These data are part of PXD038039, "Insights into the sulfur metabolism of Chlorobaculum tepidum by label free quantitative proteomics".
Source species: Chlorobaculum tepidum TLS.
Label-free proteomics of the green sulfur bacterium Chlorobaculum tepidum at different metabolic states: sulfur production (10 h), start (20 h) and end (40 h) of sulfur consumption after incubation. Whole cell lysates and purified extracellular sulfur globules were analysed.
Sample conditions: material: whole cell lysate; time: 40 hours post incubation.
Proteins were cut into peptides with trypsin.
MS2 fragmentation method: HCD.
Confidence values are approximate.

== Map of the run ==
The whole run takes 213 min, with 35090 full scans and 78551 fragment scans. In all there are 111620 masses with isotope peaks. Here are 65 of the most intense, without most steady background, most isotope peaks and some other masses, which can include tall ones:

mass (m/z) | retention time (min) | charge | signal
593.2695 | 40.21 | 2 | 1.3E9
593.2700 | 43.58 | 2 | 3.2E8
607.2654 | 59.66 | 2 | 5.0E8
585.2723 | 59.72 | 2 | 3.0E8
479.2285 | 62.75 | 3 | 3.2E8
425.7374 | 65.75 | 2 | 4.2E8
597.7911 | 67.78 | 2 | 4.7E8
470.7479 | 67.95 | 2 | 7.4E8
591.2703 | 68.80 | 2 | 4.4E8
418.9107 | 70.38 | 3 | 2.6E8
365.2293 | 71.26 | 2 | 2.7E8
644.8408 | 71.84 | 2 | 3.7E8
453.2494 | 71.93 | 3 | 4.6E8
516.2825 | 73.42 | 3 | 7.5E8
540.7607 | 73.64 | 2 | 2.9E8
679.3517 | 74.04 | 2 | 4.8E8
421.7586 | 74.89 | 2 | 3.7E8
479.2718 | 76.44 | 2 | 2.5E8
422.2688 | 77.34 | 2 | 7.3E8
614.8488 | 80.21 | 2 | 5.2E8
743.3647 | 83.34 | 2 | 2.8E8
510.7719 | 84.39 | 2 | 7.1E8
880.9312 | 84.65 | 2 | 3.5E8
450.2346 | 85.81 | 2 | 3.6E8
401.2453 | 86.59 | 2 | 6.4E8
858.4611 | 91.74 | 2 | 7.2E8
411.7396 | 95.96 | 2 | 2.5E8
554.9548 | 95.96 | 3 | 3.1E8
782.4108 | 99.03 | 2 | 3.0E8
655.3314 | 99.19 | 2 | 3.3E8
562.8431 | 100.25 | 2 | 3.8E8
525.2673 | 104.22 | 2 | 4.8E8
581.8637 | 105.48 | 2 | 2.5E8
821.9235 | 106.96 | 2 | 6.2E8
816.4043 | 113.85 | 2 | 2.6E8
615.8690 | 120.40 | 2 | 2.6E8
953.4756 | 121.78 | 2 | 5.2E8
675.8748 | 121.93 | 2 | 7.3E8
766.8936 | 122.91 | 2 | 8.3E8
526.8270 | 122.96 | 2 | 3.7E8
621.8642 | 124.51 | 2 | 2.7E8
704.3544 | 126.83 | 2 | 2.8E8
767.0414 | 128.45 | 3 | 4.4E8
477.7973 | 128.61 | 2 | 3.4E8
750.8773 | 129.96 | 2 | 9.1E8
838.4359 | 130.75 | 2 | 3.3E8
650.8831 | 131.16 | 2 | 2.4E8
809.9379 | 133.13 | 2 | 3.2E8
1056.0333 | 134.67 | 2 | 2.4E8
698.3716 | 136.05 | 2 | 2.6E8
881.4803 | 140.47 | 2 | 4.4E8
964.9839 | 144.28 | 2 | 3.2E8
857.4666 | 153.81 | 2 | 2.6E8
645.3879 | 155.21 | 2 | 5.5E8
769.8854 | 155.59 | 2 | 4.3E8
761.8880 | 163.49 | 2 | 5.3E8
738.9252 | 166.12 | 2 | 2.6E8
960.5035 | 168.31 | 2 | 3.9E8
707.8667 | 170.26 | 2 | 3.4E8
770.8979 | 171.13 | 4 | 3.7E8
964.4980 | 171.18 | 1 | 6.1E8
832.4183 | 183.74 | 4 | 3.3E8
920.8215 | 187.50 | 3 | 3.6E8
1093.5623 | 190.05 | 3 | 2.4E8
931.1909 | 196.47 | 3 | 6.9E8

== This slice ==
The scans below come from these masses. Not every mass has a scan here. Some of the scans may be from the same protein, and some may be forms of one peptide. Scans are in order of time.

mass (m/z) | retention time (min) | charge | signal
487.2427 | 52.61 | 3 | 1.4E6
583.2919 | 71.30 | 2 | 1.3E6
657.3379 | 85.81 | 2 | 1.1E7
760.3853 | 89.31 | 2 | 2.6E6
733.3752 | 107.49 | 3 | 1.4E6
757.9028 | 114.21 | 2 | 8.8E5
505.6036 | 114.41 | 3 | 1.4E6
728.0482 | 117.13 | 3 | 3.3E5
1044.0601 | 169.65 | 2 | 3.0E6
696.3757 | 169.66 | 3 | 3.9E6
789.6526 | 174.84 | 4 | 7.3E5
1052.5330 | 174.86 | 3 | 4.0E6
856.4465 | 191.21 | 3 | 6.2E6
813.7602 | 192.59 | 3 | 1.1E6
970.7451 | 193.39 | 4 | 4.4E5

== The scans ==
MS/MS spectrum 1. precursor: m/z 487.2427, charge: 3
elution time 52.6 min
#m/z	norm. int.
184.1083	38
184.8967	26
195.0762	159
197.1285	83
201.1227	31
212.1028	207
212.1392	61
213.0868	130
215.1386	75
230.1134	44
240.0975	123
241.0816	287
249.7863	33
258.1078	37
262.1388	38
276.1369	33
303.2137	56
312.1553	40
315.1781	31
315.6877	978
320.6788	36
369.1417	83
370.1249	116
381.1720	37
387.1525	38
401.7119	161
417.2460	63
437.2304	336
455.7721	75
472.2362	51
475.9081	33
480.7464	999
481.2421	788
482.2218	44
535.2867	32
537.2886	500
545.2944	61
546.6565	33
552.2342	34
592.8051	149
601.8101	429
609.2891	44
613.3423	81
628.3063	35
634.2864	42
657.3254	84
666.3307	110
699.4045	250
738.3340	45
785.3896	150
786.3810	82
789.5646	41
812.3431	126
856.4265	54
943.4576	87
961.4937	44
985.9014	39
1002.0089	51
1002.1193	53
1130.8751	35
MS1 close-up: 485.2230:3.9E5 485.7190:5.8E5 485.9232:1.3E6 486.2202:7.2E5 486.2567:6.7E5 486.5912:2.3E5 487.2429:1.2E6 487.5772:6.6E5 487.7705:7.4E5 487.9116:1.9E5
ID: QEELSAGDGRIER 99%
Protein: 3-phosphoshikimate 1-carboxyvinyltransferase (aroA, Q8KB71)
Ion assignments:
mz,ion
480.7464,y(9)^2
315.6877,y(5)^2
481.2421,parent-H2O^3
537.2886,y(10)^2
601.8101,y(11)^2
437.2304,y(8)^2
241.0816,b(2)-NH3
401.7119,y(7)^2
785.3896,y(7)-NH3
592.8051,y(11)-H2O^2
812.3431,b(8)-H2O
240.0975,b(2)-H2O
370.1249,b(3)-NH3
666.3307,y(12)^2
943.4576,y(9)-NH3
657.3254,y(12)-H2O^2
369.1417,b(3)-H2O
613.3423,y(5)-NH3
417.2460,y(3)
856.4265,y(8)-NH3
472.2362,y(9)-NH3^2
482.2218,b(4)-H2O
230.1134,a(2)
387.1525,b(3)
258.1078,b(2)
201.1227,int(LS)

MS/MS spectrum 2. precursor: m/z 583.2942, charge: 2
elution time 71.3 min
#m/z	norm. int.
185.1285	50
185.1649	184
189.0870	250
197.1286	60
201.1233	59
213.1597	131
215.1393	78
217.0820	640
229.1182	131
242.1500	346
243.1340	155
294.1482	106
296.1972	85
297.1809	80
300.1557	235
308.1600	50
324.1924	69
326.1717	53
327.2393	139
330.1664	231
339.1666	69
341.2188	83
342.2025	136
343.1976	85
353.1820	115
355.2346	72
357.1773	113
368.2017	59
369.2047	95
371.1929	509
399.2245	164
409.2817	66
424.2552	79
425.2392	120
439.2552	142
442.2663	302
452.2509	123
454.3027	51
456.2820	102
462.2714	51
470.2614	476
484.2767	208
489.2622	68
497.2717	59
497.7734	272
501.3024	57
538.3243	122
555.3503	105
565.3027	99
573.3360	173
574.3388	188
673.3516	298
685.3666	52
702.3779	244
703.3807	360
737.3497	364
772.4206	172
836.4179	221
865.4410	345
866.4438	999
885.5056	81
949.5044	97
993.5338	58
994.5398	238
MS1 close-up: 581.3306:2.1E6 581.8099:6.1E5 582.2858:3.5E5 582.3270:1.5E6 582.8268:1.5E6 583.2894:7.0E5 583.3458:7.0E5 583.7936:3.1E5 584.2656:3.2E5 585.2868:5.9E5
ID: SELVGDASLM[+15.9949]K 99%
Protein: 3-phosphoshikimate 1-carboxyvinyltransferase (aroA, Q8KB71)
Ion assignments:
mz,ion
217.0820,b(2)
737.3497,y(7)
673.3516,y(7)-CH4SO
189.0870,a(2)
330.1664,b(3)
836.4179,y(8)
772.4206,y(8)-CH4SO
294.1482,y(2)
565.3027,y(5)
949.5044,y(9)
885.5056,y(9)-CH4SO
501.3024,y(5)-CH4SO

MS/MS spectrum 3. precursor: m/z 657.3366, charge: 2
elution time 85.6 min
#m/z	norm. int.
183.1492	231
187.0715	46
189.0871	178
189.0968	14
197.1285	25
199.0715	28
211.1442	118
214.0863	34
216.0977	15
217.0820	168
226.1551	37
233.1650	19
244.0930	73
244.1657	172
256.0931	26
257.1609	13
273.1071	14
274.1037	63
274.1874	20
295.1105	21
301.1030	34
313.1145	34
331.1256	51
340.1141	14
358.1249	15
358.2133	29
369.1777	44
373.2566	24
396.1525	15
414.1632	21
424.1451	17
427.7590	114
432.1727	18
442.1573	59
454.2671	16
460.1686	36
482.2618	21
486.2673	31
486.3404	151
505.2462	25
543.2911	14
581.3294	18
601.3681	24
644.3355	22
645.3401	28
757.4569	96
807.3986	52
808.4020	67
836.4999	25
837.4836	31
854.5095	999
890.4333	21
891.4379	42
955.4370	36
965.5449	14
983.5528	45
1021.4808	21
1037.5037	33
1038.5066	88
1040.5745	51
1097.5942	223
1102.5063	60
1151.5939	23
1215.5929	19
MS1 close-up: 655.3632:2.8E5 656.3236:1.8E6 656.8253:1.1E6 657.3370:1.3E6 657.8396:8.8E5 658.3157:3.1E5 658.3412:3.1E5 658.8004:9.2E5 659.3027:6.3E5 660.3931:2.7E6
ID: SEGGEPVGDIVVR 99%
Protein: 3-phosphoshikimate 1-carboxyvinyltransferase (aroA, Q8KB71)
Ion assignments:
mz,ion
854.5095,y(8)
1097.5942,y(11)
189.0871,a(2)
217.0820,b(2)
486.3404,y(4)
427.7590,y(8)^2
757.4569,y(7)
244.0930,int(EGG)
274.1037,b(3)
442.1573,b(5)-H2O
1040.5745,y(10)
331.1256,b(4)
187.0715,int(EG)
983.5528,y(9)
369.1777,int(PVGD)
460.1686,b(5)
313.1145,b(4)-H2O
837.4836,y(8)-NH3
199.0715,b(2)-H2O
256.0931,b(3)-H2O
836.4999,y(8)-H2O
197.1285,int(PV)
601.3681,y(5)
373.2566,y(3)
482.2618,int(PVGDI)
274.1874,y(2)
432.1727,a(5)
581.3294,int(PVGDIV)
965.5449,y(9)-H2O
257.1609,y(2)-NH3

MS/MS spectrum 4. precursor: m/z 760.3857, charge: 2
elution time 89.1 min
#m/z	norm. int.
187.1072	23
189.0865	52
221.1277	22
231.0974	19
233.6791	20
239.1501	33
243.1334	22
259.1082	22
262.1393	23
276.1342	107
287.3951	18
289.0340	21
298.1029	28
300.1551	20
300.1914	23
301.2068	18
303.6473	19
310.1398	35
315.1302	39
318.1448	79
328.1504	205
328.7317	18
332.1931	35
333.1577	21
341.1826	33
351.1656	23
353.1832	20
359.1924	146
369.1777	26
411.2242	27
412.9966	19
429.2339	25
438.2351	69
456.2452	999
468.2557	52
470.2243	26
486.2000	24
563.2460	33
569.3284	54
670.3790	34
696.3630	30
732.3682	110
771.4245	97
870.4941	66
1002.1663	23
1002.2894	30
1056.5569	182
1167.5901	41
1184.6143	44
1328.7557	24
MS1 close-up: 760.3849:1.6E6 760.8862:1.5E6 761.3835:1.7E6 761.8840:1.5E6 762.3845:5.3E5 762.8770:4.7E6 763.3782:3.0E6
ID: STFQGEVTTLPPDK 99%
Protein: 3-phosphoshikimate 1-carboxyvinyltransferase (aroA, Q8KB71)
Ion assignments:
mz,ion
456.2452,y(4)
1056.5569,y(10)
359.1924,y(3)
276.1342,int(FQ)
771.4245,y(7)
318.1448,b(3)-H2O
438.2351,y(4)-H2O
870.4941,y(8)
569.3284,y(5)
189.0865,b(2)
1184.6143,y(11)
1167.5901,y(11)-NH3
315.1302,int(QGE)
310.1398,int(PPD)
670.3790,y(6)
341.1826,y(3)-H2O
262.1393,y(2)
333.1577,int(FQG)

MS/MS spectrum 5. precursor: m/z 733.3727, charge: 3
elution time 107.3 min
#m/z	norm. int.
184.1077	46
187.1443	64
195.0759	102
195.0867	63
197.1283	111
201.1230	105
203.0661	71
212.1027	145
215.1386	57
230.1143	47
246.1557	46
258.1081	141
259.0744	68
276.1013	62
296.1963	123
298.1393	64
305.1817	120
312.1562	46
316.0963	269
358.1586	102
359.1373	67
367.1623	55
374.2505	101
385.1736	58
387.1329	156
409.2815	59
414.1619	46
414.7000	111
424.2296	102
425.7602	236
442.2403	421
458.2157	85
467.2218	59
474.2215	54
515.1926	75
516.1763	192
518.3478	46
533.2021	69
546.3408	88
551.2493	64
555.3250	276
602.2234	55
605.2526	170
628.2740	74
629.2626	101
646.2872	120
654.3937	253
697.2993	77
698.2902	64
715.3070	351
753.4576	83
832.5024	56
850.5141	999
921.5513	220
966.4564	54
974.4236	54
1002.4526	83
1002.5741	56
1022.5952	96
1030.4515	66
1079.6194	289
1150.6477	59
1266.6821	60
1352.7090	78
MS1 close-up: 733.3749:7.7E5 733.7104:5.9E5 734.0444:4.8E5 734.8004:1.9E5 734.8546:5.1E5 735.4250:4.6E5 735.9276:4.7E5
ID: QM[+15.9949]GAEISLSDAGTAPVVIHGTK 99%
Protein: 3-phosphoshikimate 1-carboxyvinyltransferase (aroA, Q8KB71)
Ion assignments:
mz,ion
850.5141,y(8)
442.2403,y(4)
715.3070,b(7)-H2O
1079.6194,y(11)
555.3250,y(5)
316.0963,b(3)-NH3
654.3937,y(6)
425.7602,y(8)^2
921.5513,y(9)
516.1763,b(5)-NH3
387.1329,b(4)-NH3
212.1027,b(2)-CH4SO
258.1081,int(GAE)
296.1963,int(PVV)
305.1817,y(3)
646.2872,b(6)
197.1283,int(PV)
201.1230,int(IS)
424.2296,y(4)-H2O
629.2626,b(6)-NH3
1022.5952,y(10)
546.3408,int(PVVIH)
753.4576,y(7)
1352.7090,y(14)
515.1926,b(5)-H2O
628.2740,b(6)-H2O
203.0661,int(SD)
533.2021,b(5)
259.0744,b(2)-NH3
1030.4515,b(10)-H2O
195.0867,int(HG)
276.1013,b(2)
1150.6477,y(12)
409.2815,int(PVVI)
832.5024,y(8)-H2O
230.1143,int(AGT)

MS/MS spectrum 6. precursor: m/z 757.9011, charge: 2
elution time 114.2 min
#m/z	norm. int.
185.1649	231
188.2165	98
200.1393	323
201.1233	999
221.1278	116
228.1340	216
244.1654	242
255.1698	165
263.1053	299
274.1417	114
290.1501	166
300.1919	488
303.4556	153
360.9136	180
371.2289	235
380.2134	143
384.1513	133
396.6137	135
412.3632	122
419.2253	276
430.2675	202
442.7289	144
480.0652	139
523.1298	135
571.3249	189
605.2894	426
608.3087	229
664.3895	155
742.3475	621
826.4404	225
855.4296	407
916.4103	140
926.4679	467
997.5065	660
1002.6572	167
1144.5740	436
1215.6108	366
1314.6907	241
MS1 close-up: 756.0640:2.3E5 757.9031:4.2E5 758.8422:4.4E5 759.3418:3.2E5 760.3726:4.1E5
ID: SLVAFAALHADGQSK 99%
Protein: 3-phosphoshikimate 1-carboxyvinyltransferase (aroA, Q8KB71)
Ion assignments:
mz,ion
201.1233,b(2)
997.5065,y(10)
742.3475,y(7)
300.1919,b(3)
926.4679,y(9)
1144.5740,y(11)
605.2894,y(6)
855.4296,y(8)
1215.6108,y(12)
419.2253,y(4)
1314.6907,y(13)
371.2289,b(4)
608.3087,y(12)^2
571.3249,b(6)-H2O
290.1501,int(AFA)

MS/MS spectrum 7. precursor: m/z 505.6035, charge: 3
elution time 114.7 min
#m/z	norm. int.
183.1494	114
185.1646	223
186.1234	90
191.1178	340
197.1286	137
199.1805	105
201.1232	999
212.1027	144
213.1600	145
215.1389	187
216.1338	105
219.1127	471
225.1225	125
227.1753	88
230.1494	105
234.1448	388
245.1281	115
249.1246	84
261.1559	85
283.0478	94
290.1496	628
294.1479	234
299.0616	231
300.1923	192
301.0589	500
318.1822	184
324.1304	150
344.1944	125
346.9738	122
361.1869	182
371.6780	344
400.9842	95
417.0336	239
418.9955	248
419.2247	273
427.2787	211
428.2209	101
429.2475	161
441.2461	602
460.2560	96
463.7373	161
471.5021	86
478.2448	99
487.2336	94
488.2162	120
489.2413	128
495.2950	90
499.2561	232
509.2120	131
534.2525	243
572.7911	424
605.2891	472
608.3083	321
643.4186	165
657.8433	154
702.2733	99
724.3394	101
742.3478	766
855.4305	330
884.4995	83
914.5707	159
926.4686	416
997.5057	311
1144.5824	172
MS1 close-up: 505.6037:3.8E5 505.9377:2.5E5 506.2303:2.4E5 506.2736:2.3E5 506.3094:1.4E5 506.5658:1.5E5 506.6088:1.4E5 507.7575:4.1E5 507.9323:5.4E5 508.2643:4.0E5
Same neutral mass as scan 6, at another charge. Recurring here: that scan's y(4), y(6), y(7), y(8), y(9), y(10), y(11) and y(12)^2.
ID: SLVAFAALHADGQSK 99%
Protein: 3-phosphoshikimate 1-carboxyvinyltransferase (aroA, Q8KB71)
Ion assignments:
mz,ion
201.1232,b(2)
742.3478,y(7)
290.1496,int(AFA)
605.2891,y(6)
219.1127,int(AF)
572.7911,y(11)^2
926.4686,y(9)
234.1448,y(2)
371.6780,y(7)^2
191.1178,int(AF-CO)
855.4305,y(8)
608.3083,y(12)^2
997.5057,y(10)
419.2247,y(4)
534.2525,y(5)
499.2561,y(10)^2
185.1646,int(LV-CO)
300.1923,b(3)
318.1822,int(VAF)
361.1869,int(AFAA)
1144.5824,y(11)
463.7373,y(9)^2
657.8433,y(13)^2
324.1304,int(HAD)
213.1600,int(LV)
344.1944,y(3)-H2O
216.1338,y(2)-H2O
428.2209,y(8)^2
724.3394,y(7)-H2O

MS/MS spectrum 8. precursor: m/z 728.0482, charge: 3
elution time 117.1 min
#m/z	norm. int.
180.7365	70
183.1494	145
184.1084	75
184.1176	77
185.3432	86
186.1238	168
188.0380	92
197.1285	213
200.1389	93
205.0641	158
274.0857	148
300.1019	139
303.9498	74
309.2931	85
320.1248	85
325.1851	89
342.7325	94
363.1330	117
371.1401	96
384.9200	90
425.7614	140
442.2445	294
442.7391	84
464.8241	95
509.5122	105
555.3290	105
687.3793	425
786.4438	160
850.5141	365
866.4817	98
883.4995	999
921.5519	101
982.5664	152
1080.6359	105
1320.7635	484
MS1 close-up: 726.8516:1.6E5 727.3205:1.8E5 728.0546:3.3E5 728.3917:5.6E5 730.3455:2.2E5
Against scan 5, this peptide measures about 15.97 Da lighter. Recurring here: scan 5's y(4), y(5), y(8), y(8)^2 and y(9).
ID: QMGAEISLSDAGTAPVVIHGTK 60% / something unlisted 40%
Protein: 3-phosphoshikimate 1-carboxyvinyltransferase (aroA, Q8KB71), if the peptide is right
Ion assignments:
mz,ion
850.5141,y(8)
442.2445,y(4)
425.7614,y(8)^2
300.1019,b(3)-NH3
555.3290,y(5)
921.5519,y(9)
371.1401,b(4)-NH3
Likely co-fragmented peptide: GM[+15.9949]SAVNTGKPIQVPVGGEVLGR/3 at m/z 728.06, with b(2) 205.0641, b(4) 363.1330, y(7) 687.3793, y(8) 786.4438, y(9) 883.4995, y(10) 982.5664, y(13) 1320.7635

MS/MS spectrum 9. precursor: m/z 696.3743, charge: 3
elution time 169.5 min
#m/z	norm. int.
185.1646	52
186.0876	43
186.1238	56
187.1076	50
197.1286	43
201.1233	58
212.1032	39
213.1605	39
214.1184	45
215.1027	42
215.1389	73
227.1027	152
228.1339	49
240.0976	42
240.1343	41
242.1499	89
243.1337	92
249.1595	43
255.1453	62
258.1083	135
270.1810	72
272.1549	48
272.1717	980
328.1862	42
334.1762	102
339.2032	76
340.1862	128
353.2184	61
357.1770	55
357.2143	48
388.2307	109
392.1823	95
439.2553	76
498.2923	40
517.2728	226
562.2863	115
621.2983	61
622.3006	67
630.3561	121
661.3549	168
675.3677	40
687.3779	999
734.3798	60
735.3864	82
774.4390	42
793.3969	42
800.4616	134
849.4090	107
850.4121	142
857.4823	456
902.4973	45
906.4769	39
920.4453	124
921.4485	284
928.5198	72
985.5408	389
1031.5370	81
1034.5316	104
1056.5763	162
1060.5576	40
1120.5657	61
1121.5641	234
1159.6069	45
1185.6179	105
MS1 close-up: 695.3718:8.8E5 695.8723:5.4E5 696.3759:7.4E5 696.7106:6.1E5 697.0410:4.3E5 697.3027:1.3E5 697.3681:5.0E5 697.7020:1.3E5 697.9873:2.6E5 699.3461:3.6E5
ID: VAYIDVLQEAGAGLGIENVR 99%
Protein: 3-phosphoshikimate 1-carboxyvinyltransferase (aroA, Q8KB71)
Ion assignments:
mz,ion
687.3779,y(6)
857.4823,y(8)
985.5408,y(10)
517.2728,y(4)
661.3549,b(6)
1056.5763,y(11)
258.1083,int(QE)
800.4616,y(7)
630.3561,y(5)
562.2863,b(5)
388.2307,y(3)
1185.6179,y(12)
334.1762,b(3)
392.1823,int(YID)
243.1337,int(IE)
242.1499,int(LQ)
1031.5370,b(9)
215.1389,int(IE-CO)
928.5198,y(9)
186.1238,int(NV-CO)
357.1770,int(IEN)
185.1646,int(VL-CO)
187.1076,int(DV-CO)
228.1339,int(GLG)
1159.6069,b(11)
902.4973,b(8)
214.1184,int(NV)
186.0876,int(GAG)
774.4390,b(7)
240.0976,int(QE-H2O)
215.1027,int(DV)
328.1862,int(IDV)
213.1605,int(VL)
Likely co-fragmented peptide: GLVSLADIFSDPR/2 at m/z 695.37, with b(3) 270.1810, y(2) 272.1717, b(4) 357.2143, y(5) 621.2983, y(6) 734.3798, y(7) 849.4090, y(8) 920.4453, y(10) 1120.5657

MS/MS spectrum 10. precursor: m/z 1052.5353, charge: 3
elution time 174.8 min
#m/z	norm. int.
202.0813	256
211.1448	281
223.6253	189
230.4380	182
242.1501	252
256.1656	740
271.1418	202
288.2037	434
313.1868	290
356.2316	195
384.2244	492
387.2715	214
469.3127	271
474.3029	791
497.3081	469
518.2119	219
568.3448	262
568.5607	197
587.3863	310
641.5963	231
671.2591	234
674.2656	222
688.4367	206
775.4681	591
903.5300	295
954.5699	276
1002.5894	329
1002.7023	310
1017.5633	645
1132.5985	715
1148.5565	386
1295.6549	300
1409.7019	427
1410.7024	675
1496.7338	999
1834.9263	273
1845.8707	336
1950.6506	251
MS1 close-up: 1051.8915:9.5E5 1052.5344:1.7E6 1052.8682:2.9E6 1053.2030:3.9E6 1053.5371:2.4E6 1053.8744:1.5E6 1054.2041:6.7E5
ID: AALIGALAEGTTEISNFSGGYDNQSTLSVLR 90%
Protein: 3-phosphoshikimate 1-carboxyvinyltransferase (aroA, Q8KB71)
Ion assignments:
mz,ion
1496.7338,y(14)
474.3029,y(4)
256.1656,b(3)
1132.5985,y(10)
1410.7024,y(13) 13C
1017.5633,y(9)
775.4681,y(7)
497.3081,b(6)
288.2037,y(2)
1409.7019,y(13)
587.3863,y(5)
1295.6549,y(11)
903.5300,y(8)
313.1868,int(GALA)
469.3127,a(6)
202.0813,int(SN)
242.1501,int(IGA)
387.2715,y(3)
688.4367,y(6)

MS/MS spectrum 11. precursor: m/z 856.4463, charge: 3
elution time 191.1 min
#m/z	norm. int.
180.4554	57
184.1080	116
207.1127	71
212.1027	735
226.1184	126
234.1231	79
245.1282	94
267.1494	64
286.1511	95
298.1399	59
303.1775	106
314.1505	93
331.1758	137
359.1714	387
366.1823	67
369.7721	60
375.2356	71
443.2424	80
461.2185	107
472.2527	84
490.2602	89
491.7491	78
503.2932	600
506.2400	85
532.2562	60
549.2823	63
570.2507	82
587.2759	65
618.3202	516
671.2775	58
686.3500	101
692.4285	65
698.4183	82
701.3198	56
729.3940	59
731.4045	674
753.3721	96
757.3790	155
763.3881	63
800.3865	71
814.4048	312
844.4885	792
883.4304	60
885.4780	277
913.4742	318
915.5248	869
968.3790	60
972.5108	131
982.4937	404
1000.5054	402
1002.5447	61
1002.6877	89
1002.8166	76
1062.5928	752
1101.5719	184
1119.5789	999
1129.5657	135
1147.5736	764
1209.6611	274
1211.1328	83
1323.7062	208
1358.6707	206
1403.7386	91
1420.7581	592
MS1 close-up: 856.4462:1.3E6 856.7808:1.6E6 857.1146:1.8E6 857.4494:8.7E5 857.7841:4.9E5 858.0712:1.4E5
ID: LSDRDVAGVSFPNFFALIDSLRQ 99%
Protein: 3-phosphoshikimate 1-carboxyvinyltransferase (aroA, Q8KB71)
Ion assignments:
mz,ion
1119.5789,a(11)
915.5248,y(8)
844.4885,y(7)
1147.5736,b(11)
1062.5928,y(9)
212.1027,int(PN)
731.4045,y(6)
503.2932,y(4)
1420.7581,y(12)
618.3202,y(5)
982.4937,b(10)-H2O
1000.5054,b(10)
359.1714,int(FPN)
913.4742,b(9)
814.4048,b(8)
885.4780,a(9)
1209.6611,y(10)
1323.7062,y(11)
1358.6707,b(13)
757.3790,b(7)
1129.5657,b(11)-H2O
972.5108,a(10)
184.1080,int(PN-CO)
303.1775,y(2)
686.3500,b(6)
753.3721,b(14)^2
286.1511,y(2)-NH3
245.1282,int(FP)
1403.7386,y(12)-NH3
506.2400,int(FPNF)
472.2527,b(4)
1211.1328,b(22)^2
570.2507,b(5)-NH3
491.7491,b(10)-H2O^2
366.1823,int(FFA)
587.2759,b(5)
729.3940,a(7)
298.1399,b(3)-H2O

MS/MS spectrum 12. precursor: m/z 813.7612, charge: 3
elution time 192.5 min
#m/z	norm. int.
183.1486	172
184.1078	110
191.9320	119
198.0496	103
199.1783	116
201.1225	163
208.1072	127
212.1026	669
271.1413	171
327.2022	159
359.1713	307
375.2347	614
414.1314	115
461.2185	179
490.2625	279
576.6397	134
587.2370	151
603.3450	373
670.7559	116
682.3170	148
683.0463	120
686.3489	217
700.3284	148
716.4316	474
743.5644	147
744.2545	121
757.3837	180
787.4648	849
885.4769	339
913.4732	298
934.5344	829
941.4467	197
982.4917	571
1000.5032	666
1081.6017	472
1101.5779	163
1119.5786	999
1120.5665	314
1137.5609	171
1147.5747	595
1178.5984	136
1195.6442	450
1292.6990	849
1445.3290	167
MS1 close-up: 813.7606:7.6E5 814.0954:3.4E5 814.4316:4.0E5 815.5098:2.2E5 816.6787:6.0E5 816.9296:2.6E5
Against scan 11, the neutral mass is about 128.06 Da lighter. Shared peaks include scan 11's b(6), b(7), b(9), b(10) and b(11). Moved by the same mass: that scan's y(4) to 375.2347 (y(3) here), y(5) to 490.2625 (y(4) here), y(6) to 603.3450 (y(5) here), y(7) to 716.4316 (y(6) here), y(8) to 787.4648 (y(7) here).
ID: LSDRDVAGVSFPNFFALIDSLR 99%
Protein: 3-phosphoshikimate 1-carboxyvinyltransferase (aroA, Q8KB71)
Ion assignments:
mz,ion
1119.5786,a(11)
787.4648,y(7)
1292.6990,y(11)
934.5344,y(8)
212.1026,int(PN)
1000.5032,b(10)
375.2347,y(3)
1147.5747,b(11)
982.4917,b(10)-H2O
716.4316,y(6)
1081.6017,y(9)
1195.6442,y(10)
603.3450,y(5)
885.4769,a(9)
359.1713,int(FPN)
913.4732,b(9)
490.2625,y(4)
686.3489,b(6)
757.3837,b(7)
201.1225,b(2)
327.2022,int(VAGV)
184.1078,int(PN-CO)

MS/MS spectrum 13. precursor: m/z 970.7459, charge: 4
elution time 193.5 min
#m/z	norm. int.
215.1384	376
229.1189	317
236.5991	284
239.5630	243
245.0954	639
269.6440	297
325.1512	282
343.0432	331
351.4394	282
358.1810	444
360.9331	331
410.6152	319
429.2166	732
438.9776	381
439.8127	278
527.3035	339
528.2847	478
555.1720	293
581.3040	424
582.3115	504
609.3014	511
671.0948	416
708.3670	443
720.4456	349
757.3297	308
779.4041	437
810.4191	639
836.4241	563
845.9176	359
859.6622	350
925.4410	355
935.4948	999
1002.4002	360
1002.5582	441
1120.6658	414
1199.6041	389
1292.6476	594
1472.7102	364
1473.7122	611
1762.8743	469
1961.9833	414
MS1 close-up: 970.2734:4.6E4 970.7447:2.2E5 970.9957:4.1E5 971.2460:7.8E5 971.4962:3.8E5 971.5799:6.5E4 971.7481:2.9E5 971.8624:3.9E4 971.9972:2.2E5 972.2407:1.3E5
ID: ISDHGVVAGVIDEVPM[+15.9949]LAVLSAFASGEFELHNAAELR 90%
Protein: 3-phosphoshikimate 1-carboxyvinyltransferase (aroA, Q8KB71)
Ion assignments:
mz,ion
935.4948,b(10)
429.2166,int(PM[+15.9949]LA)
810.4191,y(7)
1473.7122,y(13) 13C
1292.6476,b(13)
836.4241,b(9)
609.3014,b(6)
582.3115,b(12)^2
528.2847,int(PM[+15.9949]LAV)
358.1810,int(PM[+15.9949]L)
708.3670,b(7)
779.4041,b(8)
581.3040,a(6)
1961.9833,y(18)
1199.6041,y(10)
1472.7102,y(13)
845.9176,y(15)^2

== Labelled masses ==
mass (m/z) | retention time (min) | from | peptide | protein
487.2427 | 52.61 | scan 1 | QEELSAGDGRIER | aroA
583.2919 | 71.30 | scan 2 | SELVGDASLM[+15.9949]K | aroA
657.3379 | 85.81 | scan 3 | SEGGEPVGDIVVR | aroA
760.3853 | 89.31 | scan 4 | STFQGEVTTLPPDK | aroA
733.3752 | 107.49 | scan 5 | QM[+15.9949]GAEISLSDAGTAPVVIHGTK | aroA
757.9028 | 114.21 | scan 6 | SLVAFAALHADGQSK | aroA
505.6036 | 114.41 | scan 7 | SLVAFAALHADGQSK | aroA
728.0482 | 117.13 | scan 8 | QMGAEISLSDAGTAPVVIHGTK (uncertain) | aroA, if the peptide is right
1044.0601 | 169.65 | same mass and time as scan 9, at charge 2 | VAYIDVLQEAGAGLGIENVR | aroA
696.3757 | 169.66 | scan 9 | VAYIDVLQEAGAGLGIENVR | aroA
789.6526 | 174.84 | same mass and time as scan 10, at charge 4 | AALIGALAEGTTEISNFSGGYDNQSTLSVLR | aroA
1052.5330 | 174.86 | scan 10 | AALIGALAEGTTEISNFSGGYDNQSTLSVLR | aroA
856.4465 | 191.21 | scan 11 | LSDRDVAGVSFPNFFALIDSLRQ | aroA
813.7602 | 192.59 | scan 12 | LSDRDVAGVSFPNFFALIDSLR | aroA
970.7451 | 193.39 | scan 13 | ISDHGVVAGVIDEVPM[+15.9949]LAVLSAFASGEFELHNAAELR | aroA

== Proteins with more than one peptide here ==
- Scans 1, 2, 3, 4, 5, 6, 7, 9, 10, 11, 12 and 13: 11 peptides of 3-phosphoshikimate 1-carboxyvinyltransferase (aroA, Q8KB71). These scans cover residues 2-15, 21-51, 59-71, 113-123, 135-156, 174-188, 266-298, 308-344 and 412-434 of its 434 residues. Scan 8 may belong here too.